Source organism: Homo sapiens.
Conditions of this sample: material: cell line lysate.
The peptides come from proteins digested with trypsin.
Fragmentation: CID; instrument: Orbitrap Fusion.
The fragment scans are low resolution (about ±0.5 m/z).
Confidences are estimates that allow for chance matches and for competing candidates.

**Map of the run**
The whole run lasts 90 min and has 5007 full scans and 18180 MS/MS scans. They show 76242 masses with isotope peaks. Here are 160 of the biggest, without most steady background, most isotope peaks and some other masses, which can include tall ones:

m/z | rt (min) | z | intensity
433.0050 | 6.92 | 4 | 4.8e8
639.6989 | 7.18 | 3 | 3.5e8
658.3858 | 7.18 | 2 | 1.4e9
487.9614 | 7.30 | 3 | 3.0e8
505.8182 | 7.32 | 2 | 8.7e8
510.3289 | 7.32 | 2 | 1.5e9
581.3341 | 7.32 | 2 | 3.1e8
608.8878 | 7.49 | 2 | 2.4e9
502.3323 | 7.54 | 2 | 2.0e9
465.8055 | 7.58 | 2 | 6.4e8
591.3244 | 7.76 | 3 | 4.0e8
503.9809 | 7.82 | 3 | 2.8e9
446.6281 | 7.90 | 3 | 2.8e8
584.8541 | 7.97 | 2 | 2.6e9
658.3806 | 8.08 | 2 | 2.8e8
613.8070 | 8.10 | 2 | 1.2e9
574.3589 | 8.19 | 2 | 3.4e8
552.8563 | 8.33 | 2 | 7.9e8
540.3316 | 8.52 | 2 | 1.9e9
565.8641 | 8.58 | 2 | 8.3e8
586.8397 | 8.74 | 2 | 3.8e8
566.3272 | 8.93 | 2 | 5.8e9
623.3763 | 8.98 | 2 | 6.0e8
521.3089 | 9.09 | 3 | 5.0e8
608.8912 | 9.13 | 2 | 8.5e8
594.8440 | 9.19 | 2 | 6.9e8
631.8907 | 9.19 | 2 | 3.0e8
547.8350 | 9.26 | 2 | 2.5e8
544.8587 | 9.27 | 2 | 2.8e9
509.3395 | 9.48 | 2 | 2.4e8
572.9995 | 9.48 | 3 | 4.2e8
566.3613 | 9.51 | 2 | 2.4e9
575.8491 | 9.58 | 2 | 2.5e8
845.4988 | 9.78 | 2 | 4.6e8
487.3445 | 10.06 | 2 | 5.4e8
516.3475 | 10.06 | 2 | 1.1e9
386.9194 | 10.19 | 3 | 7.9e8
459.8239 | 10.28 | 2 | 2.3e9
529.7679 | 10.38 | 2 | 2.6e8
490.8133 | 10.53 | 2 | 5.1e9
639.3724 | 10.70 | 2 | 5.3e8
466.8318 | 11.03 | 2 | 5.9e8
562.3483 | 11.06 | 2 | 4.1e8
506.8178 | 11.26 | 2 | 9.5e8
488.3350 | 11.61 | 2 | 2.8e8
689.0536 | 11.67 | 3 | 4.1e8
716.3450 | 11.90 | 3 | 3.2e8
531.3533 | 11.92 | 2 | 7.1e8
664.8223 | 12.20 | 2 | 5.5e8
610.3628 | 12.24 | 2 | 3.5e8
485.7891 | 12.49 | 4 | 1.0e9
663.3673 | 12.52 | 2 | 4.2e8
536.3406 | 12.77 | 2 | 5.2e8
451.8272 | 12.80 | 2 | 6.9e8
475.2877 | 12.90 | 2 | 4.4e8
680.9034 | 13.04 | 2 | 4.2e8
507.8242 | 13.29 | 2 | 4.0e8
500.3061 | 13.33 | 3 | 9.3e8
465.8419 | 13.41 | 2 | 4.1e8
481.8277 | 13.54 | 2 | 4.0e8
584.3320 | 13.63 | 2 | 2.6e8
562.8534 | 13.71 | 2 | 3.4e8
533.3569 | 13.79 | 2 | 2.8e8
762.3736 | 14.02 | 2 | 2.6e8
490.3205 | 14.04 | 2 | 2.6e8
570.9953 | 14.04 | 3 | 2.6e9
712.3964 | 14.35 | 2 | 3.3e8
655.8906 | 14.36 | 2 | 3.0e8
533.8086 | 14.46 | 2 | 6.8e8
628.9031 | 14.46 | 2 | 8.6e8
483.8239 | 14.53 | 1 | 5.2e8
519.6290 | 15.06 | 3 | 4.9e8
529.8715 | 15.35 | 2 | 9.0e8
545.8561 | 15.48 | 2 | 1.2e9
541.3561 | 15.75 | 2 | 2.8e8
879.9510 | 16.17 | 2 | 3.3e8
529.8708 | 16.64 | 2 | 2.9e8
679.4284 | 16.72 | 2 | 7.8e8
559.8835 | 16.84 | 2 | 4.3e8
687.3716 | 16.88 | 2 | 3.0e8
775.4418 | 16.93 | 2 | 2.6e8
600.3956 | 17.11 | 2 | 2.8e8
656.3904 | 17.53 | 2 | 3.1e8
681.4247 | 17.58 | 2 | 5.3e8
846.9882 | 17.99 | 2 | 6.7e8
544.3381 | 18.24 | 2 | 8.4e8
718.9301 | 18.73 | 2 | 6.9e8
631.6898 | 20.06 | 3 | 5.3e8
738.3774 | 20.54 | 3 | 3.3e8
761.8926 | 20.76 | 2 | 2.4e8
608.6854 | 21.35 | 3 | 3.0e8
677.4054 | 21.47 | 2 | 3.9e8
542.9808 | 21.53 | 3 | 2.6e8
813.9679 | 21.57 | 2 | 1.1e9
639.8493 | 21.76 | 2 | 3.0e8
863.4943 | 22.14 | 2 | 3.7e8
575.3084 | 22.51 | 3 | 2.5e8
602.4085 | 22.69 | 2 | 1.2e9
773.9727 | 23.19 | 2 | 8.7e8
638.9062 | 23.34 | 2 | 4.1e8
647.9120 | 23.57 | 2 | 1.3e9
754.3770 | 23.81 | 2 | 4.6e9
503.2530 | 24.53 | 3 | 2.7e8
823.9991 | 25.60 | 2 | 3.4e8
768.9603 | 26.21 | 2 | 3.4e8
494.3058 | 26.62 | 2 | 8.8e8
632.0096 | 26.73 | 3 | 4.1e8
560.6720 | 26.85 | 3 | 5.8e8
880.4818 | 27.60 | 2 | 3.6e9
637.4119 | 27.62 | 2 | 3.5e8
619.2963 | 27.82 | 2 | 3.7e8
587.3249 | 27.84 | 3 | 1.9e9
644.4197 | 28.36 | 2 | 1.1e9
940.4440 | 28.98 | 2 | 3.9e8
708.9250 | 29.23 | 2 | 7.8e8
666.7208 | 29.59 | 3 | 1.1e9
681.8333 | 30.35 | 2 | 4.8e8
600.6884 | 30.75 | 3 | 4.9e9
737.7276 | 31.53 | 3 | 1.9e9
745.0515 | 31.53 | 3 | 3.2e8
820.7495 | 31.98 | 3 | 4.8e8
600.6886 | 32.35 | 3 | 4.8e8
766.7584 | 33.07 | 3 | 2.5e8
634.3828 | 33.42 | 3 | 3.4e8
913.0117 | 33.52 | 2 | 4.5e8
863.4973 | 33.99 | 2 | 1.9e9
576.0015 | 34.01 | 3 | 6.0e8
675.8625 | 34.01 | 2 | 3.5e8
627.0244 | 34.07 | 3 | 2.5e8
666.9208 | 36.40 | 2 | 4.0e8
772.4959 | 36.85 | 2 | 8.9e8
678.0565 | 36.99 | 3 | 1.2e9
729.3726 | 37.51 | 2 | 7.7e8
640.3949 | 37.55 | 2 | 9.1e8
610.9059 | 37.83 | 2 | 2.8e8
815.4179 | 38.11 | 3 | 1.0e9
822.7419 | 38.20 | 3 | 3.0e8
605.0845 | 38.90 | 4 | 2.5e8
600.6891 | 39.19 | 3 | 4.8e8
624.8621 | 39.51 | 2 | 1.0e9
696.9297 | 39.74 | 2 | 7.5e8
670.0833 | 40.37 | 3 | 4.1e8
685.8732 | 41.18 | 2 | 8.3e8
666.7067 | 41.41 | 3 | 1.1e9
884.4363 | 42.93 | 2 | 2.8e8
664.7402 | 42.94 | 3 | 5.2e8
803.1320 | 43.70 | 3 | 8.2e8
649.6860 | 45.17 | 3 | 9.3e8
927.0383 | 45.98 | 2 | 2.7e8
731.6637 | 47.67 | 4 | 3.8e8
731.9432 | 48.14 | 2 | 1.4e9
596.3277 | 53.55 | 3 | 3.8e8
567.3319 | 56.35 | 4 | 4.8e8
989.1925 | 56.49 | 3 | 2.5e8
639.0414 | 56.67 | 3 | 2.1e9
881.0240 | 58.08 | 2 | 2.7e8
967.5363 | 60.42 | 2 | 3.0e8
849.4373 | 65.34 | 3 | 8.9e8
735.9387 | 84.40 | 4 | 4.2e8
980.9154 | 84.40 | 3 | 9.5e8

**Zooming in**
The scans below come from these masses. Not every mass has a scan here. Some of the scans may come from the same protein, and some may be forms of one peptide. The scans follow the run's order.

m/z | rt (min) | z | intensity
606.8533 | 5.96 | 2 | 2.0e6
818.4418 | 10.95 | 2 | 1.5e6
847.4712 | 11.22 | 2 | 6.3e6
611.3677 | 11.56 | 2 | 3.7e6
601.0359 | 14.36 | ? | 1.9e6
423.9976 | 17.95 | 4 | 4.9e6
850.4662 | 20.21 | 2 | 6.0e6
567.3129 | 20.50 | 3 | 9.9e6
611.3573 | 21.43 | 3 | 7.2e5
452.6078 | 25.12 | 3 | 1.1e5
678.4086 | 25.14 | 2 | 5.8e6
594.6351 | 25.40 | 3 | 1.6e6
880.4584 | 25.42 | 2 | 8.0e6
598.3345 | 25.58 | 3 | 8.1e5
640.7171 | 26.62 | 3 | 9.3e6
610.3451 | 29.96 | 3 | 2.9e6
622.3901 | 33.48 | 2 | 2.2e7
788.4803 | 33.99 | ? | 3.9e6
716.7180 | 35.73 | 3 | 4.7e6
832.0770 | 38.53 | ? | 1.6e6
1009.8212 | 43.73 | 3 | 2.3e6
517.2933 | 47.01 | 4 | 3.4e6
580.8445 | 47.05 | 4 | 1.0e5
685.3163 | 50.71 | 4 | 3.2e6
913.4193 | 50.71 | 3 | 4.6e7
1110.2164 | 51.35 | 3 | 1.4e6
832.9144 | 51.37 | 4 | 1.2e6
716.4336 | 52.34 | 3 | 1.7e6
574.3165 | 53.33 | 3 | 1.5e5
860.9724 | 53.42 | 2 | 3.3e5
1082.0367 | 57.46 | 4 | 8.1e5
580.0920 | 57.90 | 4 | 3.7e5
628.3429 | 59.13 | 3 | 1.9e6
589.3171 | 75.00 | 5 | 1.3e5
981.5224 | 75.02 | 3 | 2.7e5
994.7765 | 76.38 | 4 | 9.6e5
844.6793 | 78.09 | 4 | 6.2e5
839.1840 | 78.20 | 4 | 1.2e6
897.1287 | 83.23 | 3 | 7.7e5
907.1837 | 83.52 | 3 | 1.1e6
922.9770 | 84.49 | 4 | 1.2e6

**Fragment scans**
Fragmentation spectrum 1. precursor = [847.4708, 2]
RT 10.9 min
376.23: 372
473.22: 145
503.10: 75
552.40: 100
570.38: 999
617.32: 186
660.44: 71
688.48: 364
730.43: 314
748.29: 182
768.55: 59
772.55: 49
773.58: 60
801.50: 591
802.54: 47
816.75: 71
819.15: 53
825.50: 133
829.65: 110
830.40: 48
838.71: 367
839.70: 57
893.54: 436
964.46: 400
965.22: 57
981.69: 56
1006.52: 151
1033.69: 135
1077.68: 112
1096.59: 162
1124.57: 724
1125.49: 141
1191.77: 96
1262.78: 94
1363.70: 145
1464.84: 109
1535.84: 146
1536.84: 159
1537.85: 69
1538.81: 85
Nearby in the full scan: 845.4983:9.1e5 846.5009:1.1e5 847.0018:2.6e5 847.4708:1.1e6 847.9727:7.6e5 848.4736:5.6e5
Matched peaks: 376.23 = y1+ +K(+229.16), 473.22 = y2+ +P, 570.38 = y3+ +P, 730.43 = y4+ +C(+57.02), 893.54 = y5+ +Y, 1006.52 = y6+ +I, 1077.68 = y7+ +A, 1191.77 = y8+ +N, 1262.78 = y9+ +A, 1363.70 = y10+ +T, 617.32 = b4+, 688.48 = b5+ +A, 801.50 = b6+ +I, 964.46 = b7+ +Y, 1124.57 = b8+ +C(+57.02), 552.40 = y3-H2O+, 660.44 = a5+, 773.58 = a6+, 1096.59 = a8+, 838.71 = precursor-H2O++, 802.54 = b6+ M+1, 1125.49 = b8+ M+1
Possible peptides:
1) (+229.16)-TTANAIYC(+57.02)PPK(+229.16), very high
Source protein: 26S proteasome non-ATPase regulatory subunit 11 (PSMD11, O00231)

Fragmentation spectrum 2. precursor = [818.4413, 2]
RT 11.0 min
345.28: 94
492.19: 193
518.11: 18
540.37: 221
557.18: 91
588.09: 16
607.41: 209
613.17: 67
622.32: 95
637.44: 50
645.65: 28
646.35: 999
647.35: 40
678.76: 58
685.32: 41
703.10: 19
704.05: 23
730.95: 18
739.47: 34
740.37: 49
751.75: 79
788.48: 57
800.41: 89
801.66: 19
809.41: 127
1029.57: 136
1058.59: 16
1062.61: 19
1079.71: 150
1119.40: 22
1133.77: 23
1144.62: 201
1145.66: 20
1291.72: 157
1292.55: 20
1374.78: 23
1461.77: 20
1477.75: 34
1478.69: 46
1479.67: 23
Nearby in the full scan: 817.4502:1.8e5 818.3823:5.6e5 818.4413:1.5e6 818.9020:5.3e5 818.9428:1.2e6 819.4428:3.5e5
Matched peaks: 492.19 = y4+, 607.41 = y5+ +D, 1079.71 = y7+ +K(+229.16)D, 540.37 = y7++, 557.18 = b3+ +(+229.16)-DPD, 1029.57 = b5+ +K(+229.16)D, 1144.62 = b6+ +D, 1461.77 = b9+ +FLG, 1062.61 = y7-NH3+, 345.28 = y3+ or b1+, 646.35 = y9++ or b7++, 1291.72 = y9+ or b7+, 809.41 = precursor-H2O++, 1145.66 = b6+ M+1
Possible peptides:
1) (+229.16)-DPDK(+229.16)DDFLGR, very high
Source protein: Extended synaptotagmin-1 (ESYT1, Q9BSJ8)

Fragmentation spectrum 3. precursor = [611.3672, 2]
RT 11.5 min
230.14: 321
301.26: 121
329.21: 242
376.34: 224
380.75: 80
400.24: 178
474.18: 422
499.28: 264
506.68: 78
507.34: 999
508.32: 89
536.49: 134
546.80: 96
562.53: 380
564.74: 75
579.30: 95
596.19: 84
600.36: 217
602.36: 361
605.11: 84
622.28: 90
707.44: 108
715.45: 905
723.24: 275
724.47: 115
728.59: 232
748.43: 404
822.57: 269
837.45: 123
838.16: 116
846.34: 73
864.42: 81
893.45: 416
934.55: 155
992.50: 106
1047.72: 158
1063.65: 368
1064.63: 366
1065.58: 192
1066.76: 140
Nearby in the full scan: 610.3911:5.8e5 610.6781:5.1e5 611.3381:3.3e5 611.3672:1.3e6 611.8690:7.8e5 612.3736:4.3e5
Matched peaks: 376.34 = y1+ +K(+229.16), 507.34 = y2+ +M, 622.28 = y3+ +D, 723.24 = y4+ +T, 822.57 = y5+ +V, 893.45 = y6+ +A, 329.21 = b1+ +(+229.16)-V, 400.24 = b2+ +A, 499.28 = b3+ +V, 600.36 = b4+ +T, 715.45 = b5+ +D, 846.34 = b6+ +M, 301.26 = a1+, 602.36 = precursor-H2O++, 508.32 = y2+ M+1
Possible peptides:
1) (+229.16)-VAVTDMK(+229.16), very high
Source protein: Iron-responsive element-binding protein 2 (IREB2, P48200)

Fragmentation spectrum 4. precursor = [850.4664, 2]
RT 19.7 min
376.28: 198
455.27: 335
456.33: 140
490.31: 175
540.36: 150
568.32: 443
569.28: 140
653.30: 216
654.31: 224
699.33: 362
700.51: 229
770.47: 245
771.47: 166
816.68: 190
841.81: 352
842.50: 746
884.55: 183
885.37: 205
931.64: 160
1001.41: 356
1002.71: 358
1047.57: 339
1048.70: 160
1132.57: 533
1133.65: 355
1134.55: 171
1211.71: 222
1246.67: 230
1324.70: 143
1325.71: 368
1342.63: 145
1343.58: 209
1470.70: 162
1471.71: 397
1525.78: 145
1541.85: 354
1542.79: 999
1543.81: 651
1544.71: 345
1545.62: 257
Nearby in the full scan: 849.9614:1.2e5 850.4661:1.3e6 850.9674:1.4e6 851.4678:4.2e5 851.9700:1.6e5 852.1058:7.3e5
Matched peaks: 376.28 = y1+ +K(+229.16), 490.31 = y2+ +N, 653.30 = y3+ +Y, 1001.41 = y6+ +ANY, 1132.57 = y7+ +M, 455.27 = b2+ +(+229.16)-PQ, 568.32 = b3+ +L, 699.33 = b4+ +M, 770.47 = b5+ +A, 884.55 = b6+ +N, 1047.57 = b7+ +Y, 1324.70 = b9+ +YN, 540.36 = a3+, 841.81 = precursor-H2O++, 456.33 = b2+ M+1, 569.28 = b3+ M+1, 1048.70 = b7+ M+1, 1133.65 = y7+ M+1
Possible peptides:
1) (+229.16)-PQLMANYYNK(+229.16), very high
Source protein: Eukaryotic translation initiation factor 3 subunit A (EIF3A, Q14152)

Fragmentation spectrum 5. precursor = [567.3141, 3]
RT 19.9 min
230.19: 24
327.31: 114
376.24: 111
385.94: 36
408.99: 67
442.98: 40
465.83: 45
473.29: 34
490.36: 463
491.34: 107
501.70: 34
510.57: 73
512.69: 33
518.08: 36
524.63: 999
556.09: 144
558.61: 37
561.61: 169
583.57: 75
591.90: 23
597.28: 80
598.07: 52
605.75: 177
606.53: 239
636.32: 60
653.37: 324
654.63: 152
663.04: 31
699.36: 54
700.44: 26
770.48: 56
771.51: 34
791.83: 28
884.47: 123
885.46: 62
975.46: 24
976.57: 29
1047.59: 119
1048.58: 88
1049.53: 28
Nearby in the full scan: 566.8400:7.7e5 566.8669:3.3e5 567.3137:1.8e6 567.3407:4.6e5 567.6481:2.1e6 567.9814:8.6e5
Same neutral mass as scan 4, at another charge and at about the same time. Recurring here: scan 4's b4+, b5+, b6+, b7+, y1+, y2+ and y3+.
Matched peaks: 376.24 = y1+ +K(+229.16), 490.36 = y2+ +N, 653.37 = y3+ +Y, 465.83 = y5++ +NY, 699.36 = b4+, 770.48 = b5+ +A, 385.94 = b5++, 884.47 = b6+ +N, 442.98 = b6++, 1047.59 = b7+ +Y, 524.63 = b7++, 605.75 = b8++ +Y, 663.04 = b9++ +N, 473.29 = y2-NH3+, 636.32 = y3-NH3+, 327.31 = b1+ or y3++, 561.61 = precursor-H2O+++, 491.34 = y2+ M+1, 700.44 = b4+ M+1, 771.51 = b5+ M+1, 885.46 = b6+ M+1, 1048.58 = b7+ M+1
Possible peptides:
1) (+229.16)-PQLMANYYNK(+229.16), very high
Source protein: Eukaryotic translation initiation factor 3 subunit A (EIF3A, Q14152)

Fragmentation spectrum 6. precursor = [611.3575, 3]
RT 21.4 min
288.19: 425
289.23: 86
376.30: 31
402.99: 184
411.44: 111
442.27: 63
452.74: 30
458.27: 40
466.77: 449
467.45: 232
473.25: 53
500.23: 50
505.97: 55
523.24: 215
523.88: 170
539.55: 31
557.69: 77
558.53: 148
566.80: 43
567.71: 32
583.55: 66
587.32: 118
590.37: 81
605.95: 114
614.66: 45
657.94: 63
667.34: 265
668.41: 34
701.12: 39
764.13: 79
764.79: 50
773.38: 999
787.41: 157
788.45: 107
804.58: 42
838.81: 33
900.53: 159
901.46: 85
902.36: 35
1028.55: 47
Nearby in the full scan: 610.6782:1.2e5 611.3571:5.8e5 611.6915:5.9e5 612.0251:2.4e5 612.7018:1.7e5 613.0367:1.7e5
Matched peaks: 288.19 = y2+ +IR, 500.23 = y4+ +PD, 587.32 = y5+ +S, 787.41 = y7+ +SI, 900.53 = y8+ +L, 1028.55 = y9+ +Q, 583.55 = y10++ +H, 442.27 = b2+ +(+229.16)-VI, 804.58 = b5+ +PQH, 402.99 = b5++, 466.77 = b6++ +Q, 523.24 = b7++ +L, 566.80 = b8++ +S, 773.38 = b12++, 657.94 = b10-H2O++, 667.34 = b4+ or b10++, 901.46 = y8+ M+1
Possible peptides:
1) (+229.16)-VIPQHQLSISPDIR, very high
Source protein: Adenylate cyclase type 9 (ADCY9, O60503)

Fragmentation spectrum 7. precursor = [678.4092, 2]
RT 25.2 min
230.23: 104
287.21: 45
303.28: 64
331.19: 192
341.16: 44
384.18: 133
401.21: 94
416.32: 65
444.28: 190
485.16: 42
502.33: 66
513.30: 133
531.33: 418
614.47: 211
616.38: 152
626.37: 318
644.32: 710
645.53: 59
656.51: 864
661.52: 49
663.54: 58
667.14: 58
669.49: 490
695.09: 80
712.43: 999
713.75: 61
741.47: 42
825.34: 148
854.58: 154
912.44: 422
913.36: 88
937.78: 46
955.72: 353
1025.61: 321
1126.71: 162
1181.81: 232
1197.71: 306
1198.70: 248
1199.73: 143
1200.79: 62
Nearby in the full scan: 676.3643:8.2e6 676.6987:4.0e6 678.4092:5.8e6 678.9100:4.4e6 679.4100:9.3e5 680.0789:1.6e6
Matched peaks: 401.21 = y3+ +PER, 502.33 = y4+ +T, 712.43 = y6+ +PI, 825.34 = y7+ +I, 912.44 = y8+ +S, 1025.61 = y9+ +L, 331.19 = b1+ +(+229.16)-T, 444.28 = b2+ +L, 531.33 = b3+ +S, 644.32 = b4+ +I, 741.47 = b5+ +P, 854.58 = b6+ +I, 955.72 = b7+ +T, 1181.81 = b9+ +PE, 287.21 = y2-NH3+, 384.18 = y3-NH3+, 485.16 = y4-NH3+, 513.30 = b3-H2O+, 626.37 = b4-H2O+, 303.28 = a1+, 416.32 = a2+, 616.38 = a4+, 669.49 = precursor-H2O++, 913.36 = y8+ M+1
Possible peptides:
1) (+229.16)-TLSIPITPER, very high
Source protein: Eukaryotic translation initiation factor 3 subunit A (EIF3A, Q14152)

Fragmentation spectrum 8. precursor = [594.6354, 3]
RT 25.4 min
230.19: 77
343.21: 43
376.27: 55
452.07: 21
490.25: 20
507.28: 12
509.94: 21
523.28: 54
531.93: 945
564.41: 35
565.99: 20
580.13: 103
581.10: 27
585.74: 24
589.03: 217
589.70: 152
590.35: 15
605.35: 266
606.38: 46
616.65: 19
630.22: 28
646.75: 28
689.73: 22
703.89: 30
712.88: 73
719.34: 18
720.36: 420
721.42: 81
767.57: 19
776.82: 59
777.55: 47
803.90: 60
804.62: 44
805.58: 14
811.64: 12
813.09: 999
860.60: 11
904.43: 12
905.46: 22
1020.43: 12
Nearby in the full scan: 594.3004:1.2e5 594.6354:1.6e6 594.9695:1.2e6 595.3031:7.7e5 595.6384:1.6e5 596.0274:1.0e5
Matched peaks: no ion series assigned
Possible peptides: none found

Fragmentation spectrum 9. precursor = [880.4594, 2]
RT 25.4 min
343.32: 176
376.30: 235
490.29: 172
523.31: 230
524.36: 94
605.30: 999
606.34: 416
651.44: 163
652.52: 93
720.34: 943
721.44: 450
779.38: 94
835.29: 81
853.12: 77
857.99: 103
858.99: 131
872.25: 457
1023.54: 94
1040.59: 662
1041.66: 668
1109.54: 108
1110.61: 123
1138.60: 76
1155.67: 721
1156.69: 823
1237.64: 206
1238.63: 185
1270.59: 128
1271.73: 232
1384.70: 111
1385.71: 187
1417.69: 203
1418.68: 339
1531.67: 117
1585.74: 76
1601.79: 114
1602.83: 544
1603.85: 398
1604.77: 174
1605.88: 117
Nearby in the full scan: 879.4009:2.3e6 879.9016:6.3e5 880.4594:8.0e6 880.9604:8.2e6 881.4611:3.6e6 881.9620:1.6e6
Matched peaks: 376.30 = y1+ +K(+229.16), 523.31 = y2+ +F, 651.44 = y3+ +Q, 779.38 = y4+ +Q, 1040.59 = y6+ +C(+57.02)T, 1155.67 = y7+ +D, 1270.59 = y8+ +D, 1417.69 = y9+ +F, 343.32 = b1+ +(+229.16)-L, 490.29 = b2+ +F, 605.30 = b3+ +D, 720.34 = b4+ +D, 1109.54 = b7+ +C(+57.02)TQ, 1237.64 = b8+ +Q, 1384.70 = b9+ +F, 1023.54 = y6-NH3+, 1138.60 = y7-NH3+, 524.36 = y2+ M+1, 606.34 = b3+ M+1, 721.44 = b4+ M+1, 1238.63 = b8+ M+1
Possible peptides:
1) (+229.16)-LFDDC(+57.02)TQQFK(+229.16), very high
Source protein: Serine/threonine-protein phosphatase 2A 56 kDa regulatory subunit gamma isoform (PPP2R5C, Q13362)

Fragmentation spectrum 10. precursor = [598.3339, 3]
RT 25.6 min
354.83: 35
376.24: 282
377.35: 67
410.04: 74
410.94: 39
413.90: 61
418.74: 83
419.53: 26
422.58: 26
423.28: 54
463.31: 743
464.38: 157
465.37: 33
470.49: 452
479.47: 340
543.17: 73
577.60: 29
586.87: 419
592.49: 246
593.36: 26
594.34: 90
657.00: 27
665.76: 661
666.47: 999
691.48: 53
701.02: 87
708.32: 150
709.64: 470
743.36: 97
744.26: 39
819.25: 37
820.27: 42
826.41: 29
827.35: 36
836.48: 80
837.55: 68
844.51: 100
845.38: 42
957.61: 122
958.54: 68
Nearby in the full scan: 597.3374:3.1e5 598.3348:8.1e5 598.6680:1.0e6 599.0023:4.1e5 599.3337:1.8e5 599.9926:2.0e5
Matched peaks: 376.24 = y1+ +K(+229.16), 463.31 = y2+ +S, 594.34 = y3+ +M, 708.32 = y4+ +N, 354.83 = y4++, 836.48 = y5+ +Q, 418.74 = y5++, 743.36 = b5+, 844.51 = b6+ +T, 957.61 = b7+ +I, 479.47 = b7++, 665.76 = b10++ +QNM, 709.64 = b11++ +S, 826.41 = b6-H2O+, 470.49 = b7-H2O++, 592.49 = precursor-H2O+++, 377.35 = y1+ M+1, 464.38 = y2+ M+1, 744.26 = b5+ M+1, 845.38 = b6+ M+1, 958.54 = b7+ M+1
Possible peptides:
1) (+229.16)-EAALETIQNMSK(+229.16), very high
Source protein: 26S proteasome non-ATPase regulatory subunit 11 (PSMD11, O00231)

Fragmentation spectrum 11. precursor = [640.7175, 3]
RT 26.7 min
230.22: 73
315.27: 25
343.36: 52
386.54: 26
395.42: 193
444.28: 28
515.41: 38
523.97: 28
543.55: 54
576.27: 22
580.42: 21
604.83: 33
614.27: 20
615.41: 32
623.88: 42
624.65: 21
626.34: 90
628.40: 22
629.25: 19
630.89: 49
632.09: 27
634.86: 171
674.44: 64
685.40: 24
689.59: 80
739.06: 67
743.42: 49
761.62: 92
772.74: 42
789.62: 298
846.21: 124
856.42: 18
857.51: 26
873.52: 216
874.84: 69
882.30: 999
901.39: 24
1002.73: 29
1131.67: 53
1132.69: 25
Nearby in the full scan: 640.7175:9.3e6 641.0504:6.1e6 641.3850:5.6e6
Matched peaks: 1131.67 = y8+, 789.62 = b6+, 395.42 = b6++, 1002.73 = b8+ +GR, 515.41 = y2-NH3+, 628.40 = y3-NH3+, 685.40 = b5-NH3+, 674.44 = a5+, 761.62 = a6+, 634.86 = precursor-H2O+++, 1132.69 = y8+ M+1
Possible peptides:
1) (+229.16)-SSGQLSGRSVSLRK(+229.16), high
Source protein: NHS-like protein 3 (NHSL3, Q9P206)

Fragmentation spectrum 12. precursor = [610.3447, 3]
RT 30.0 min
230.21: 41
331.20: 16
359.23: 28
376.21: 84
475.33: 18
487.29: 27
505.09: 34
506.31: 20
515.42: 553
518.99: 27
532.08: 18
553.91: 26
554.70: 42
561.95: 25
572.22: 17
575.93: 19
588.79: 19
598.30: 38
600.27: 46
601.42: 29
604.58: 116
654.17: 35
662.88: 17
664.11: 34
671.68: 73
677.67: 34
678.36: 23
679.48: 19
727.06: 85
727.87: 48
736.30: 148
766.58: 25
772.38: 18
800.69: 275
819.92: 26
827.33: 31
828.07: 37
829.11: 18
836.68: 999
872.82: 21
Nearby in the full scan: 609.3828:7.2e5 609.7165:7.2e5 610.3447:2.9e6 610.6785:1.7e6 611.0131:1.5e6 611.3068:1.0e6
Matched peaks: no ion series assigned
Possible peptides: none found

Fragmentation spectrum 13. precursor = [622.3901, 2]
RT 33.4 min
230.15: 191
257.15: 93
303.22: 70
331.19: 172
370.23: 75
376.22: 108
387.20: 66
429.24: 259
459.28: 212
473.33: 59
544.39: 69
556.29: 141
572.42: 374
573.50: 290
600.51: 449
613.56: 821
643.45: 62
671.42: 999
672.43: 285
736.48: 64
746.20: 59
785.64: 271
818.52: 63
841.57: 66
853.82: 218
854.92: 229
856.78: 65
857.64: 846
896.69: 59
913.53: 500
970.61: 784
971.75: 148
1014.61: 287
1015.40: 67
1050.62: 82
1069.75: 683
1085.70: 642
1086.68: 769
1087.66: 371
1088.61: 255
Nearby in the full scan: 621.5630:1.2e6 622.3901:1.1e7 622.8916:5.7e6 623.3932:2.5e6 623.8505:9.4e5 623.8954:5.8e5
Matched peaks: 387.20 = y3+ +LVR, 672.43 = y5+ +VW, 785.64 = y6+ +L, 913.53 = y7+ +Q, 331.19 = b1+ +(+229.16)-T, 459.28 = b2+ +Q, 572.42 = b3+ +L, 671.42 = b4+ +V, 857.64 = b5+ +W, 970.61 = b6+ +L, 1069.75 = b7+ +V, 257.15 = y2-NH3+, 370.23 = y3-NH3+, 556.29 = y4-NH3+, 896.69 = y7-NH3+, 303.22 = a1+, 544.39 = a3+, 643.45 = a4+, 613.56 = precursor-H2O++, 971.75 = b6+ M+1
Possible peptides:
1) (+229.16)-TQLVWLVR, very high
Source protein: Integrator complex subunit 3 (INTS3, Q68E01)

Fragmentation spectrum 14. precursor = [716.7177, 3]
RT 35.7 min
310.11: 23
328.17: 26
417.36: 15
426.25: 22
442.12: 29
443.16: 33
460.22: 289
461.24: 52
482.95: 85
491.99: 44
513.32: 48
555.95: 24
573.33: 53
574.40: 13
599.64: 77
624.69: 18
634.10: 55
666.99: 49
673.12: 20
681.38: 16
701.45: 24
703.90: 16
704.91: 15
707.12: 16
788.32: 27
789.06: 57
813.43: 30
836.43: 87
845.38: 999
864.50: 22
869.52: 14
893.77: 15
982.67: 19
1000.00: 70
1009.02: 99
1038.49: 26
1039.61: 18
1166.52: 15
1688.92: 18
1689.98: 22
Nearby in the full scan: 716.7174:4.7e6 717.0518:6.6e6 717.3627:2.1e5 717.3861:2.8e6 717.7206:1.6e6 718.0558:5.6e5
Matched peaks: 460.22 = y4+, 573.33 = y5+ +I, 701.45 = y6+ +Q, 864.50 = y7+ +Y, 1038.49 = y9+ +SS, 1166.52 = y10+ +Q, 513.32 = b3+ +(+229.16)-VLA, 681.38 = b5+ +PA, 869.52 = b7+ +ST, 982.67 = b8+ +L, 491.99 = b8++, 555.95 = b9++ +Q, 599.64 = b10++ +S, 788.32 = b13++ +SYQ, 1688.92 = b14+ +I, 845.38 = b14++, 1009.02 = b17++ +PTE, 443.16 = y4-NH3+, 482.95 = b8-H2O++, 634.10 = b11-H2O++, 836.43 = b14-H2O++ or b14-NH3++, 461.24 = y4+ M+1, 574.40 = y5+ M+1, 1039.61 = y9+ M+1
Possible peptides:
1) (+229.16)-VLAPASTLQSSYQIPTEN, very high
Source protein: Desmoglein-2 (DSG2, Q14126)

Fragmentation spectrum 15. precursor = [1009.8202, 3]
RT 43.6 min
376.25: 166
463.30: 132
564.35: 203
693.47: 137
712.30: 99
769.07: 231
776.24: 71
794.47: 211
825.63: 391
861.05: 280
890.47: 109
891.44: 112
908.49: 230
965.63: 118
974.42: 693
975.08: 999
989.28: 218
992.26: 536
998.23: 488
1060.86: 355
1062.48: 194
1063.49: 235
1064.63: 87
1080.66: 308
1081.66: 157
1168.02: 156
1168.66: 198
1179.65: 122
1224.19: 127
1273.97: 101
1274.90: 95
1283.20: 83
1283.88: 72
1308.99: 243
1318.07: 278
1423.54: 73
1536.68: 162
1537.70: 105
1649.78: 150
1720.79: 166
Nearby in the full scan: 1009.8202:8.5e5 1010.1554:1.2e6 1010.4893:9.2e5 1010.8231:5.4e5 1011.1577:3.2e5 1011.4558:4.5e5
Matched peaks: 376.25 = y1+ +K(+229.16), 463.30 = y2+ +S, 564.35 = y3+ +T, 693.47 = y4+ +E, 794.47 = y5+ +T, 908.49 = y6+ +N, 1080.66 = y8+ +AT, 1179.65 = y9+ +V, 776.24 = b5+, 992.26 = b7+ +SE, 1063.49 = b8+ +A, 1423.54 = b11+ +MND, 712.30 = b11++, 1536.68 = b12+ +I, 769.07 = b12++, 1649.78 = b13+ +L, 825.63 = b13++, 1720.79 = b14+ +A, 1060.86 = b18++, 1168.02 = b20++ +NT, 1283.20 = b22++ +ET, 890.47 = y6-H2O+, 891.44 = y6-NH3+, 965.63 = b16-H2O++, 974.42 = b16++ or b7-H2O+, 1064.63 = b8+ M+1, 1081.66 = y8+ M+1, 1537.70 = b12+ M+1
Possible peptides:
1) (+229.16)-NDDDSSEAMNDILAQVATNTETSK(+229.16), very high
Source protein: AP-1 complex subunit gamma-1 (AP1G1, O43747)

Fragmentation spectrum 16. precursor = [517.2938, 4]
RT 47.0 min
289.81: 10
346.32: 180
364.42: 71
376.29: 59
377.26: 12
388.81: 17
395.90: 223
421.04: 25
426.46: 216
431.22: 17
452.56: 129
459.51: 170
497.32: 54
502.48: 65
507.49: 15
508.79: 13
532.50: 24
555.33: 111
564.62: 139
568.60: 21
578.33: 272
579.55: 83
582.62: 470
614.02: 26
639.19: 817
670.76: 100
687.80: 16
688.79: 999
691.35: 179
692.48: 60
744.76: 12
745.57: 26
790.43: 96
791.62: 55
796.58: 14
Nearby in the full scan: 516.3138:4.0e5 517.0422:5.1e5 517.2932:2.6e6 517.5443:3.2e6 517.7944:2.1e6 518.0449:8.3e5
Matched peaks: 376.29 = y1+ +K(+229.16), 364.42 = y4++ +HDV, 421.04 = y5++ +L, 502.48 = y6++ +Y, 582.62 = y7++ +C(+57.02), 639.19 = y8++ +L, 426.46 = y8+++, 688.79 = y9++ +V, 459.51 = y9+++, 578.33 = b3+ +(+229.16)-SNF, 691.35 = b4+ +L, 346.32 = b4++, 790.43 = b5+ +V, 395.90 = b5++, 452.56 = b6++ +L, 532.50 = b7++ +C(+57.02), 614.02 = b8++ +Y, 670.76 = b9++ +L, 377.26 = y1+ M+1, 692.48 = b4+ M+1, 791.62 = b5+ M+1
Possible peptides:
1) (+229.16)-SNFLVLC(+57.02)YLHDVK(+229.16), very high
Source protein: Prolyl endopeptidase (PREP, P48147)

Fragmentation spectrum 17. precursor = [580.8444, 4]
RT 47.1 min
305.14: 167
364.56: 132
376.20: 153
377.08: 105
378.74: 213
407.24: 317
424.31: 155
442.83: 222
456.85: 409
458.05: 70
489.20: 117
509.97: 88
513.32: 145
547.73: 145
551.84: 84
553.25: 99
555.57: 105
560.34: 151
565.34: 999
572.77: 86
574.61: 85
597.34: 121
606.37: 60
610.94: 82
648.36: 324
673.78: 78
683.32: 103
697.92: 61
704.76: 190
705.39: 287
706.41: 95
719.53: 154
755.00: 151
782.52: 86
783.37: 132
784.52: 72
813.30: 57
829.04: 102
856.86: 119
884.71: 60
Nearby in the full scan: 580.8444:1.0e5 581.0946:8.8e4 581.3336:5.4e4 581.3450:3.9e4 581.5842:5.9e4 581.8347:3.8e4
Matched peaks: 376.20 = y1+ +K(+229.16), 489.20 = y2+ +I, 560.34 = y3+ +A, 555.57 = y8++, 648.36 = y10++ +SV, 705.39 = y11++ +L, 783.37 = y13++ +GV, 856.86 = y14++ +F, 424.31 = b2+ +(+229.16)-GH, 305.14 = b4++ +QG, 378.74 = b5++ +F, 813.30 = b6+ +G, 407.24 = b6++, 456.85 = b7++ +V, 513.32 = b8++ +L, 606.37 = b10++ +SV, 719.53 = b12++ +IL, 597.34 = b10-H2O++
Possible peptides:
1) (+229.16)-GHQGFGVLSVILAN(+0.98)HAIK(+229.16), high
Source protein: E3 ubiquitin-protein ligase UBR4 (UBR4, Q5T4S7)

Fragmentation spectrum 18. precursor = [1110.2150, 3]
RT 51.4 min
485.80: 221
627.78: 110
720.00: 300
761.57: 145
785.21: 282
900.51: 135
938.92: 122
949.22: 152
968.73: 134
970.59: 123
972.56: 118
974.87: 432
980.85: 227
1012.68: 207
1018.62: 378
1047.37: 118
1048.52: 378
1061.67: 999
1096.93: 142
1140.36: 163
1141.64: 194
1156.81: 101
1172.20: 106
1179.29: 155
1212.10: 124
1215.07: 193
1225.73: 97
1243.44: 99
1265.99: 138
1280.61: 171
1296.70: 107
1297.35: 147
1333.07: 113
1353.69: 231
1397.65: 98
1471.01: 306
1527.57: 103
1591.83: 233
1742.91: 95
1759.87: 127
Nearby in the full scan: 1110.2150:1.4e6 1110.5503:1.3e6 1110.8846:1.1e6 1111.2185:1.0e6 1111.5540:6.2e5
Matched peaks: 900.51 = y7+, 1047.37 = y8+ +F, 1759.87 = y15+, 970.59 = b5+, 485.80 = b5++, 627.78 = b7++ +FH, 720.00 = b9++ +LA, 949.22 = b13++, 1048.52 = b15++ +QA, 1141.64 = b17++ +EG, 761.57 = b17+++, 1215.07 = b18++ +F, 1296.70 = b19++ +Y, 1353.69 = b20++ +N, 1397.65 = b21++ +S, 1471.01 = b22++ +F, 980.85 = b22+++, 1527.57 = b23++ +L, 1018.62 = b23+++, 1591.83 = b24++ +E, 1061.67 = b24+++
Possible peptides:
1) (+229.16)-GNK(+229.16)PDFHLAMPTEQAEGFYNSFLEQ, very high
Source protein: D-aminoacyl-tRNA deacylase 1 (DTD1, Q8TEA8)

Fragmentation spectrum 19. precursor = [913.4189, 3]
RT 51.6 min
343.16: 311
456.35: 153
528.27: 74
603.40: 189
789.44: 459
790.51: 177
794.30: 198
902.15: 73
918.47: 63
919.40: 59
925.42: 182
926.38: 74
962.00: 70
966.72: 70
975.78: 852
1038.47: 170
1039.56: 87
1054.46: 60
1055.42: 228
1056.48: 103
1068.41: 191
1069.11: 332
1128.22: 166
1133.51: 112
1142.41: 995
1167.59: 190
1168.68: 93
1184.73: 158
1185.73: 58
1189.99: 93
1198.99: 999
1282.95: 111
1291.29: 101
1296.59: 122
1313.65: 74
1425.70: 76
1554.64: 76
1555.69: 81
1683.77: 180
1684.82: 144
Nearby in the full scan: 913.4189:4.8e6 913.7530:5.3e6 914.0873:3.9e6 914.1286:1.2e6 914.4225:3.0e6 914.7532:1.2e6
Matched peaks: 343.16 = y3+ +PAR, 456.35 = y4+ +I, 603.40 = y5+ +F, 789.44 = y6+ +W, 918.47 = y7+ +E, 1055.42 = y8+ +H, 528.27 = y8++, 1184.73 = y9+ +E, 1313.65 = y10+ +E, 794.30 = b4+, 925.42 = b5+ +M, 1038.47 = b6+ +L, 1167.59 = b7+ +E, 1296.59 = b8+ +E, 1425.70 = b9+ +E, 1554.64 = b10+ +E, 975.78 = b13++ +EHE, 1068.41 = b14++ +W, 1142.41 = b15++ +F, 1198.99 = b16++ +I, 1282.95 = b18++ +PA, 902.15 = b12-H2O++, 1189.99 = b16-NH3++ or b16-H2O++, 1683.77 = b11+ or y13-NH3+, 790.51 = y6+ M+1, 926.38 = b5+ M+1, 1039.56 = b6+ M+1, 1056.48 = y8+ M+1, 1168.68 = b7+ M+1, 1185.73 = y9+ M+1, 1555.69 = b10+ M+1
Possible peptides:
1) (+229.16)-C(+57.02)FQEMLEEEEEHEWFIPAR, very high
Source protein: Polyadenylate-binding protein-interacting protein 2 (PAIP2, Q9BPZ3)

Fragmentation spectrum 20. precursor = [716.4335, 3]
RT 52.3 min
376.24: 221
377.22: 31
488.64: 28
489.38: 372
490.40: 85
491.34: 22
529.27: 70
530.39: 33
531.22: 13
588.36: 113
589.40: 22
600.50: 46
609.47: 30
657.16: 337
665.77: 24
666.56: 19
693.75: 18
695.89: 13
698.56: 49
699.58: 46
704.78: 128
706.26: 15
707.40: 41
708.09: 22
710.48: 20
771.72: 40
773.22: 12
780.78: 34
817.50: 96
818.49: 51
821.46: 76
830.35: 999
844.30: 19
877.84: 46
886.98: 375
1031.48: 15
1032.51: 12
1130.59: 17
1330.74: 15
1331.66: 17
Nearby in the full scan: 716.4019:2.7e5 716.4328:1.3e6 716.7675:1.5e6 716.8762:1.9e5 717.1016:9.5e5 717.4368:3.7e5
Matched peaks: 376.24 = y1+ +K(+229.16), 489.38 = y2+ +I, 588.36 = y3+ +V, 817.50 = y5+ +TQ, 529.27 = b3+ +(+229.16)-SIV, 609.47 = b10++, 1330.74 = b11+ +I, 665.77 = b11++, 830.35 = b14++ +TQV, 886.98 = b15++ +I, 698.56 = y4-H2O+, 600.50 = b10-H2O++, 657.16 = b11-H2O++, 707.40 = b12-H2O++, 377.22 = y1+ M+1, 490.40 = y2+ M+1, 589.40 = y3+ M+1, 818.49 = y5+ M+1
Possible peptides:
1) (+229.16)-SIVPAFNTGTITQVIK(+229.16), high
Source protein: AP-1 complex subunit gamma-1 (AP1G1, O43747)

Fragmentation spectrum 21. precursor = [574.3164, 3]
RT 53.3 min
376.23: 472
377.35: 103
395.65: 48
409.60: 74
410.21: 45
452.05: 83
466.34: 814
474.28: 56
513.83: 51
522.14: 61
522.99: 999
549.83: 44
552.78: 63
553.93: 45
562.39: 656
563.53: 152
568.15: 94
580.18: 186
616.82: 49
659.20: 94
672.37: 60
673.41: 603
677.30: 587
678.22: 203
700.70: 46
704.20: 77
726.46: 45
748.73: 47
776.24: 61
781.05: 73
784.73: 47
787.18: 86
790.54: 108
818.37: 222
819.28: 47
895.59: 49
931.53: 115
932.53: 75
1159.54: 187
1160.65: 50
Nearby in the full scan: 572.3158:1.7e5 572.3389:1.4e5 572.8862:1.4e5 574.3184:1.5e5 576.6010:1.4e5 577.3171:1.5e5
Matched peaks: 376.23 = y1+ +K(+229.16), 562.39 = y2+ +W, 677.30 = y3+ +D, 790.54 = y4+ +L, 395.65 = y4++, 452.05 = y5++ +I, 474.28 = b2+ +(+229.16)-ED, 704.20 = b4+ +VM, 818.37 = b5+ +N, 409.60 = b5++, 931.53 = b6+ +I, 466.34 = b6++, 522.99 = b7++ +L, 1159.54 = b8+ +D, 580.18 = b8++, 673.41 = b9++ +W, 659.20 = y3-H2O+, 513.83 = b7-H2O++, 377.35 = y1+ M+1, 563.53 = y2+ M+1, 678.22 = y3+ M+1, 819.28 = b5+ M+1, 932.53 = b6+ M+1, 1160.65 = b8+ M+1
Possible peptides:
1) (+229.16)-EDVMNILDWK(+229.16), very high
Source protein: Iron-responsive element-binding protein 2 (IREB2, P48200)

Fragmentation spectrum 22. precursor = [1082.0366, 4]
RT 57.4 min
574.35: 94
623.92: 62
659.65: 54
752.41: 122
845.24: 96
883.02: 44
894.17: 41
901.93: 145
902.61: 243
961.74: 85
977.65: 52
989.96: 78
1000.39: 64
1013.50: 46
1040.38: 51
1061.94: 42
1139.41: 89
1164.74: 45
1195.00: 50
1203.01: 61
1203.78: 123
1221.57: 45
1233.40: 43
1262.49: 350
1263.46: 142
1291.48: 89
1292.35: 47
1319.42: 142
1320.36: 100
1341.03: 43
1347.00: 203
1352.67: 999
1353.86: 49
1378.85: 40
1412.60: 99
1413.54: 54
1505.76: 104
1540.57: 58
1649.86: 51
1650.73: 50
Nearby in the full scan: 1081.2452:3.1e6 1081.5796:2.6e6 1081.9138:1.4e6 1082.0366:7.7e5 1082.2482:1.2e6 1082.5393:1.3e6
Matched peaks: 1262.49 = y21++, 1319.42 = y22++ +N, 1540.57 = y26++, 574.35 = b7++, 623.92 = b8++ +V, 659.65 = b9++ +A, 845.24 = b12++ +GQW, 901.93 = b13++ +N, 1139.41 = b17++, 1203.01 = b18++ +Q
Possible peptides:
1) (+229.16)-YINFEHNVAGQWNPVFMQPLPEEEIVIRDDQDPR, high
Source protein: Nuclear pore complex protein Nup160 (NUP160, Q12769)

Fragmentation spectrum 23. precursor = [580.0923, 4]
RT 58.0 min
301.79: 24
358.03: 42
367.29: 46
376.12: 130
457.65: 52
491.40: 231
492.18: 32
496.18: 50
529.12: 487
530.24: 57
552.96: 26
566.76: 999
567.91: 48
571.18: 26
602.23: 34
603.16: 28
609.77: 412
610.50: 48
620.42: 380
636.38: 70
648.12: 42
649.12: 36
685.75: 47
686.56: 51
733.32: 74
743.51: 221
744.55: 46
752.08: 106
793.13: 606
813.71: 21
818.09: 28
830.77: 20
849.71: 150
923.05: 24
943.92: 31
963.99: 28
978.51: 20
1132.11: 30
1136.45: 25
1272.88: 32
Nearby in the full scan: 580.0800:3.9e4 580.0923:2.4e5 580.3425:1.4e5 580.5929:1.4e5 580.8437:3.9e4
Matched peaks: no ion series assigned
Possible peptides: no peptide assigned

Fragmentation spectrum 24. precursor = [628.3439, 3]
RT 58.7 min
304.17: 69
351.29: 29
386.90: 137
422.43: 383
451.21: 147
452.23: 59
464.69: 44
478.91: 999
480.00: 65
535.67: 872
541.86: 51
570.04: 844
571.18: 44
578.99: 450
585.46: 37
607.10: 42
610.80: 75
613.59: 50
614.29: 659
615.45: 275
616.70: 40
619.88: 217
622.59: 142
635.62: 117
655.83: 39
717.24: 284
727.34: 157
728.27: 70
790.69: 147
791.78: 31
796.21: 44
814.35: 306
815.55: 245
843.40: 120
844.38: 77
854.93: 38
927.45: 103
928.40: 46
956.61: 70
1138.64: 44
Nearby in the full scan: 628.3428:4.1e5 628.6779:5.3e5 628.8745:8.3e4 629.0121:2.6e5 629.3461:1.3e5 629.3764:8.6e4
Matched peaks: 304.17 = y2+ +ER, 451.21 = y3+ +M(+15.99), 614.29 = y4+ +Y, 727.34 = y5+ +I, 814.35 = y6+ +S, 927.45 = y7+ +L, 464.69 = y7++, 386.90 = b6++, 843.40 = b7+ +A, 422.43 = b7++, 956.61 = b8+ +L, 478.91 = b8++, 535.67 = b9++ +L, 578.99 = b10++ +S, 635.62 = b11++ +I, 717.24 = b12++ +Y, 790.69 = b13++ +M(+15.99), 854.93 = b14++ +E, 1138.64 = b10-H2O+, 570.04 = b10-H2O++, 622.59 = precursor-H2O+++, 452.23 = y3+ M+1, 615.45 = y4+ M+1, 728.27 = y5+ M+1, 844.38 = b7+ M+1, 928.40 = y7+ M+1
Possible peptides:
1) (+229.16)-SAELAAALLSIYM(+15.99)ER, very high
Source protein: Extended synaptotagmin-1 (ESYT1, Q9BSJ8)

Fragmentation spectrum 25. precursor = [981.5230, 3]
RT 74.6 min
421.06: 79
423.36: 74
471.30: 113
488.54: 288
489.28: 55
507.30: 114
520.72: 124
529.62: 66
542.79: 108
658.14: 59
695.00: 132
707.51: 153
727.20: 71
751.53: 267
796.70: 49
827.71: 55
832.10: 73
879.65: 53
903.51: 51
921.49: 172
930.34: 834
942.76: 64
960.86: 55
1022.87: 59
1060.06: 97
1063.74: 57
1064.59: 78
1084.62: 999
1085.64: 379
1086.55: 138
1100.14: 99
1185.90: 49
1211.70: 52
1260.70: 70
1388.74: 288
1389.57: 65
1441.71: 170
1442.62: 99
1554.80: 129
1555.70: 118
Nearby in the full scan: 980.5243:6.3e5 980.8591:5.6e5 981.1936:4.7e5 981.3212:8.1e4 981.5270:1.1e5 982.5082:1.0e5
Matched peaks: 507.30 = y2+ +MK(+229.16), 707.51 = y4+ +SL, 879.65 = y6+ +GD, 1063.74 = y8+ +SP, 1388.74 = y11+ +PDL, 695.00 = y11++, 751.53 = y12++ +L, 930.34 = y15++ +PPY, 1100.14 = y18++ +PGW, 1084.62 = b7+, 542.79 = b7++, 1441.71 = b10+ +PPY, 1554.80 = b11+ +L, 1260.70 = b9-H2O+, 921.49 = y15-NH3++ or y15-H2O++, 1085.64 = b7+ M+1, 1389.57 = y11+ M+1, 1442.62 = b10+ M+1, 1555.70 = b11+ M+1
Possible peptides:
1) (+229.16)-WLNTPGWPPYLPDLSPGDSLMK(+229.16), very high
Source protein: Aminopeptidase B (RNPEP, Q9H4A4)

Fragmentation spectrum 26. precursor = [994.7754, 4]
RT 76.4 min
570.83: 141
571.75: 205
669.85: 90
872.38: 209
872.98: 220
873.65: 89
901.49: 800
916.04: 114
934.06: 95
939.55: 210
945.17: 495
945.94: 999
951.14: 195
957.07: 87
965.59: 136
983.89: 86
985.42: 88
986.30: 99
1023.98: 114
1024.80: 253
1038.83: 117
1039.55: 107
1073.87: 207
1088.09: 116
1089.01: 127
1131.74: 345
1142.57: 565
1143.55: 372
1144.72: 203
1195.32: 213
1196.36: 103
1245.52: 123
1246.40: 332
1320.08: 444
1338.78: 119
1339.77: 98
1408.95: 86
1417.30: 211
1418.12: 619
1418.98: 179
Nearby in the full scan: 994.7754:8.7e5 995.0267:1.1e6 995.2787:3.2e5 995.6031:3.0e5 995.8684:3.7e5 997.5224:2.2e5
Matched peaks: 872.38 = y14++, 1023.98 = y17++ +FVG, 1073.87 = y18++ +V, 1195.32 = y20++ +QD, 1245.52 = y21++ +T, 1417.30 = y24++ +PVF, 945.17 = y24+++, 1142.57 = b8+, 1038.83 = b16++, 1088.09 = b17++ +V, 1338.78 = b10+ or b22++, 1143.55 = b8+ M+1
Possible peptides:
1) (+229.16)-VLDINDNEPVFTQDVFVGSVEELSAAHTLVMK(+229.16) picked at isotope +1, very low
Source protein: Desmoglein-2 (DSG2, Q14126), if the peptide is right

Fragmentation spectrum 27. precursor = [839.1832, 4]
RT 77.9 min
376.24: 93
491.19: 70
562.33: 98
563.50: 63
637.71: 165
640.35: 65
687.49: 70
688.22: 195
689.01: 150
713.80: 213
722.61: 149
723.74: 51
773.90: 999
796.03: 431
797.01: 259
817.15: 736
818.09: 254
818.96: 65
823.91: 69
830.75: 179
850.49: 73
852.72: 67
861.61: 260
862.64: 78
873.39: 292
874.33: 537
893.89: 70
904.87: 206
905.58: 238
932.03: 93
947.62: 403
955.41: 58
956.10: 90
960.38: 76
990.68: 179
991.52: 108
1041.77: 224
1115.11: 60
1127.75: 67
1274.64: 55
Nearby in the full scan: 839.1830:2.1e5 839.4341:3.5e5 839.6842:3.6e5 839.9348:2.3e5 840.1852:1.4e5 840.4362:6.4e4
Matched peaks: 376.24 = y1+ +K(+229.16), 773.90 = y11++, 817.15 = y12++ +S, 873.39 = y13++ +L, 990.68 = y15++ +SF, 861.61 = b12++, 904.87 = b13++ +S, 687.49 = y4-H2O+
Possible peptides:
1) (+229.16)-DTEIFYQFTSFLSPGIIYHC(+57.02)DLTK(+229.16), high
Source protein: Prolyl endopeptidase (PREP, P48147)

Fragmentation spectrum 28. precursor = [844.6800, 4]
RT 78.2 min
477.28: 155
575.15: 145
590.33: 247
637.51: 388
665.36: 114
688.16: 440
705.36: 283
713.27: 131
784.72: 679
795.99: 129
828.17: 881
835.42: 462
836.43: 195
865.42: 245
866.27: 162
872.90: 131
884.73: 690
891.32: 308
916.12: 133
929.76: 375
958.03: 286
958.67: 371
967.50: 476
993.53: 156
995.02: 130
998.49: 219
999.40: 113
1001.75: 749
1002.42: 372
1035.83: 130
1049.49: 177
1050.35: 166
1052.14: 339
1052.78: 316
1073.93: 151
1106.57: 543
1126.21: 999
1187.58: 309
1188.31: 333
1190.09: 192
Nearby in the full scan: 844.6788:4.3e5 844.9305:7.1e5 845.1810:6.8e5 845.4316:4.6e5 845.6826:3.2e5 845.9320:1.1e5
Matched peaks: no ion series assigned
Possible peptides: no reliable match

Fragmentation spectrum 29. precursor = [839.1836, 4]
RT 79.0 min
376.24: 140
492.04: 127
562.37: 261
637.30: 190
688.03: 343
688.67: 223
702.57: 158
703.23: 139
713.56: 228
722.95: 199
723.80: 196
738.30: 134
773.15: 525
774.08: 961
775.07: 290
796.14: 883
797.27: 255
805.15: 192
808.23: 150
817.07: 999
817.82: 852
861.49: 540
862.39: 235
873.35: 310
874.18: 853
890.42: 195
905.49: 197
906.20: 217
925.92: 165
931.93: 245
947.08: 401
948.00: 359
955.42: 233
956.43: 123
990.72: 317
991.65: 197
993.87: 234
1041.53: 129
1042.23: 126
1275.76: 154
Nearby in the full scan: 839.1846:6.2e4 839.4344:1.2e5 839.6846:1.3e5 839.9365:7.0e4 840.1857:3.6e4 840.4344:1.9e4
The same precursor as scan 27. Recurring here: that scan's b12++, y1+, y12++, y13++ and y15++.
Matched peaks: 376.24 = y1+ +K(+229.16), 817.07 = y12++, 873.35 = y13++ +L, 947.08 = y14++ +F, 990.72 = y15++ +S, 1041.53 = y16++ +T, 861.49 = b12++, 688.03 = b9++ or b4+
Possible peptides:
1) (+229.16)-DTEIFYQFTSFLSPGIIYHC(+57.02)DLTK(+229.16), high
Source protein: Prolyl endopeptidase (PREP, P48147)

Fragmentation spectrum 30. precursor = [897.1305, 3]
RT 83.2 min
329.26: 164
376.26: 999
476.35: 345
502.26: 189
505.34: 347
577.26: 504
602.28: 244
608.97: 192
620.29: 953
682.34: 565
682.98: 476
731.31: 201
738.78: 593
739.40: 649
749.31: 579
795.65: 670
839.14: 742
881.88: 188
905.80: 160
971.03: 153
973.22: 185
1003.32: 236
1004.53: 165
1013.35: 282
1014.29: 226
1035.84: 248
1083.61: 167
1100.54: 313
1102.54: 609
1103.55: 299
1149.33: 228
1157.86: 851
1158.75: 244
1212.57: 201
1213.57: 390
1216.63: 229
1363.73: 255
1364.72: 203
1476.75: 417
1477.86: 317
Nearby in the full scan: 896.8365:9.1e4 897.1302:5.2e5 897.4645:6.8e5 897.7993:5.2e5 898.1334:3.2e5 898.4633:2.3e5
Matched peaks: 376.26 = y1+ +K(+229.16), 505.34 = y2+ +E, 620.29 = y3+ +D, 749.31 = y4+ +E, 1013.35 = y6+ +C(+47.98)L, 1100.54 = y7+ +S, 1213.57 = y8+ +L, 329.26 = b1+ +(+229.16)-V, 476.35 = b2+ +F, 577.26 = b3+ +T, 1003.32 = b7+, 502.26 = b7++, 1102.54 = b8+ +V, 1216.63 = b9+ +N, 608.97 = b9++, 1363.73 = b10+ +F, 682.34 = b10++, 1476.75 = b11+ +I, 738.78 = b11++, 795.65 = b12++ +L, 839.14 = b13++ +S, 971.03 = b15++ +C(+47.98)L, 1035.84 = b16++ +E, 1157.86 = b18++ +DE, 602.28 = y3-H2O+, 731.31 = y4-H2O+, 1014.29 = y6+ M+1, 1103.55 = b8+ M+1, 1364.72 = b10+ M+1, 1477.86 = b11+ M+1
Possible peptides:
1) (+229.16)-VFTPEEAVNFILSC(+47.98)LEDEK(+229.16), high
Source protein: Integrin-linked kinase-associated serine/threonine phosphatase 2C (ILKAP, Q9H0C8)

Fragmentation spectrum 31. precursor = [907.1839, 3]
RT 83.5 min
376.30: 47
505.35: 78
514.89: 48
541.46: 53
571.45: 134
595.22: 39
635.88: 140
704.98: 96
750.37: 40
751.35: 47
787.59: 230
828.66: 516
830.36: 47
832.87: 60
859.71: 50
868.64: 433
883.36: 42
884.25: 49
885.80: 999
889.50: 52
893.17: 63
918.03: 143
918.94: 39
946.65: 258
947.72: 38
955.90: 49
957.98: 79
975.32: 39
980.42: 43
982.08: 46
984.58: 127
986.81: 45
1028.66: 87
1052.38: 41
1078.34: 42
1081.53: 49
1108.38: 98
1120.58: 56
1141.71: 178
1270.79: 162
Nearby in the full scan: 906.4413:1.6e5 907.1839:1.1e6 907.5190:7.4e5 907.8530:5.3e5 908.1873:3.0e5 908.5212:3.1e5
Matched peaks: 376.30 = y1+ +K(+229.16), 505.35 = y2+ +E, 885.80 = y6+, 984.58 = y7+ +V, 541.46 = b3+ +(+229.16)-LVV, 1028.66 = b8+, 1141.71 = b9+ +L, 571.45 = b9++, 1270.79 = b10+ +E, 635.88 = b10++, 868.64 = b14++, 918.03 = b15++ +V, 1108.38 = b19++, 859.71 = b14-H2O++, 828.66 = y5+ or b6+, 946.65 = y15++ or b16++
Possible peptides:
1) (+229.16)-LVVSSLEALESC(+57.02)FAVGPIIEK(+229.16), very high
Source protein: E3 ubiquitin-protein ligase UBR4 (UBR4, Q5T4S7)

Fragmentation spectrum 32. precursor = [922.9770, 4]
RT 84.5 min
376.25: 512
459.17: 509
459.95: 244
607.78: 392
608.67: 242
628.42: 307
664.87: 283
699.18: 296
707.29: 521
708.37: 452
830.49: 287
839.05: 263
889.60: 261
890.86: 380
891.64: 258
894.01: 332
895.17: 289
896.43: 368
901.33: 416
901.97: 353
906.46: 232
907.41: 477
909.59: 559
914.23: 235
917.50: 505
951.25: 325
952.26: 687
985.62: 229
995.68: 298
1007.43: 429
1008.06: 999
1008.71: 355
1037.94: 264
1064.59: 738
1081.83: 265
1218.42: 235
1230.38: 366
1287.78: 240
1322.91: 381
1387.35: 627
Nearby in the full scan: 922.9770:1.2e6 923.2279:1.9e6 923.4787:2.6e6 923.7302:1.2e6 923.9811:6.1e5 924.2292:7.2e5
Matched peaks: 376.25 = y1+ +K(+229.16), 707.29 = y4+ +SED, 917.50 = y6+ +PL, 1081.83 = y17++, 1287.78 = y21++, 951.25 = b17++, 1007.43 = b18++ +I
Possible peptides:
1) (+229.16)-DSGGAAVAEQVLSIMEIILDESNAEPLSEDK(+229.16), low
Source protein: E3 ubiquitin-protein ligase UBR4 (UBR4, Q5T4S7), if the peptide is right

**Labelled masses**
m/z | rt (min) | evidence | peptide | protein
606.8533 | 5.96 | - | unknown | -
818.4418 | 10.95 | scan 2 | (+229.16)-DPDK(+229.16)DDFLGR | ESYT1
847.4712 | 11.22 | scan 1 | (+229.16)-TTANAIYC(+57.02)PPK(+229.16) | PSMD11
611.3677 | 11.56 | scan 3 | (+229.16)-VAVTDMK(+229.16) | IREB2
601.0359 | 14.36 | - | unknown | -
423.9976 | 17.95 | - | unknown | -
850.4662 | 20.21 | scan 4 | (+229.16)-PQLMANYYNK(+229.16) | EIF3A
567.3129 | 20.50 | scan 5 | (+229.16)-PQLMANYYNK(+229.16) | EIF3A
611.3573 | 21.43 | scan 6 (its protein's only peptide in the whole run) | (+229.16)-VIPQHQLSISPDIR | ADCY9 (rests on one peptide)
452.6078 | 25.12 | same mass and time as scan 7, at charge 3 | (+229.16)-TLSIPITPER | EIF3A
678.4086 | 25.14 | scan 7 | (+229.16)-TLSIPITPER | EIF3A
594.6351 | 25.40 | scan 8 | unknown | -
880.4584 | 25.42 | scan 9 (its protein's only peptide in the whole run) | (+229.16)-LFDDC(+57.02)TQQFK(+229.16) | PPP2R5C (rests on one peptide)
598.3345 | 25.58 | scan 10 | (+229.16)-EAALETIQNMSK(+229.16) | PSMD11
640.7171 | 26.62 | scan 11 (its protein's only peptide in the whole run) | (+229.16)-SSGQLSGRSVSLRK(+229.16) | NHSL3 (rests on one peptide)
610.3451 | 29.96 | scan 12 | unknown | -
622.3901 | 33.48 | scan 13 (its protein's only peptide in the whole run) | (+229.16)-TQLVWLVR | INTS3 (rests on one peptide)
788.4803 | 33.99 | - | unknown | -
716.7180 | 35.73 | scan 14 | (+229.16)-VLAPASTLQSSYQIPTEN | DSG2
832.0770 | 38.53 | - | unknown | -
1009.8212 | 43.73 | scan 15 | (+229.16)-NDDDSSEAMNDILAQVATNTETSK(+229.16) | AP1G1
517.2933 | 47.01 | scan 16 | (+229.16)-SNFLVLC(+57.02)YLHDVK(+229.16) | PREP
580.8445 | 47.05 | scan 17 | (+229.16)-GHQGFGVLSVILAN(+0.98)HAIK(+229.16) | UBR4
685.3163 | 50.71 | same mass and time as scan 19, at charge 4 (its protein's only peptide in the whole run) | (+229.16)-C(+57.02)FQEMLEEEEEHEWFIPAR | PAIP2 (rests on one peptide)
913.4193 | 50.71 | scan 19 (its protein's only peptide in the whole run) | (+229.16)-C(+57.02)FQEMLEEEEEHEWFIPAR | PAIP2 (rests on one peptide)
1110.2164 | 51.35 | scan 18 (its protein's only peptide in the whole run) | (+229.16)-GNK(+229.16)PDFHLAMPTEQAEGFYNSFLEQ | DTD1 (rests on one peptide)
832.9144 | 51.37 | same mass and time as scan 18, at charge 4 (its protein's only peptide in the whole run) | (+229.16)-GNK(+229.16)PDFHLAMPTEQAEGFYNSFLEQ | DTD1 (rests on one peptide)
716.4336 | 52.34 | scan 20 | (+229.16)-SIVPAFNTGTITQVIK(+229.16) | AP1G1
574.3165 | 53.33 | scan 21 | (+229.16)-EDVMNILDWK(+229.16) | IREB2
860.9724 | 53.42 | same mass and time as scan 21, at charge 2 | (+229.16)-EDVMNILDWK(+229.16) | IREB2
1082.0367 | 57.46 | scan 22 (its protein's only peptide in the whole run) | (+229.16)-YINFEHNVAGQWNPVFMQPLPEEEIVIRDDQDPR | NUP160 (rests on one peptide)
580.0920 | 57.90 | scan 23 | unknown | -
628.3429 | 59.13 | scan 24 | (+229.16)-SAELAAALLSIYM(+15.99)ER | ESYT1
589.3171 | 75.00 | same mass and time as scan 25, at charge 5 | (+229.16)-WLNTPGWPPYLPDLSPGDSLMK(+229.16) | RNPEP
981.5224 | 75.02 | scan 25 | (+229.16)-WLNTPGWPPYLPDLSPGDSLMK(+229.16) | RNPEP
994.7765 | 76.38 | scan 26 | (+229.16)-VLDINDNEPVFTQDVFVGSVEELSAAHTLVMK(+229.16) picked at isotope +1 (only a guess) | DSG2, if the peptide is right
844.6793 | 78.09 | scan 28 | unknown | -
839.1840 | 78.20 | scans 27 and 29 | (+229.16)-DTEIFYQFTSFLSPGIIYHC(+57.02)DLTK(+229.16) | PREP
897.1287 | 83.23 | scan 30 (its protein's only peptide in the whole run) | (+229.16)-VFTPEEAVNFILSC(+47.98)LEDEK(+229.16) | ILKAP (rests on one peptide)
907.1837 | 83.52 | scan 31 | (+229.16)-LVVSSLEALESC(+57.02)FAVGPIIEK(+229.16) | UBR4
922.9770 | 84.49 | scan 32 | (+229.16)-DSGGAAVAEQVLSIMEIILDESNAEPLSEDK(+229.16) (uncertain) | UBR4, if the peptide is right

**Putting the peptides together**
- Scans 1 and 10: 2 peptides of 26S proteasome non-ATPase regulatory subunit 11 (PSMD11, O00231). These scans cover residues 195-205 and 398-409 of its 422 residues.
- Scans 2 and 24: 2 peptides of Extended synaptotagmin-1 (ESYT1, Q9BSJ8). These scans cover residues 406-415 and 792-806 of its 1104 residues.
- Scans 3 and 21: 2 peptides of Iron-responsive element-binding protein 2 (IREB2, P48200). These scans cover residues 61-70 and 455-461 of its 963 residues.
- Scans 4, 5 and 7: 2 peptides of Eukaryotic translation initiation factor 3 subunit A (EIF3A, Q14152). These scans cover residues 269-278 and 326-335 of its 1382 residues.
- Scans 15 and 20: 2 peptides of AP-1 complex subunit gamma-1 (AP1G1, O43747). These scans cover residues 259-282 and 768-783 of its 822 residues.
- Scans 16, 27 and 29: 2 peptides of Prolyl endopeptidase (PREP, P48147). These scans cover residues 346-358 and 391-414 of its 710 residues.
- Scans 17 and 31: 2 peptides of E3 ubiquitin-protein ligase UBR4 (UBR4, Q5T4S7). These scans cover residues 465-482 and 2478-2498 of its 5183 residues. Scan 32 may belong here too.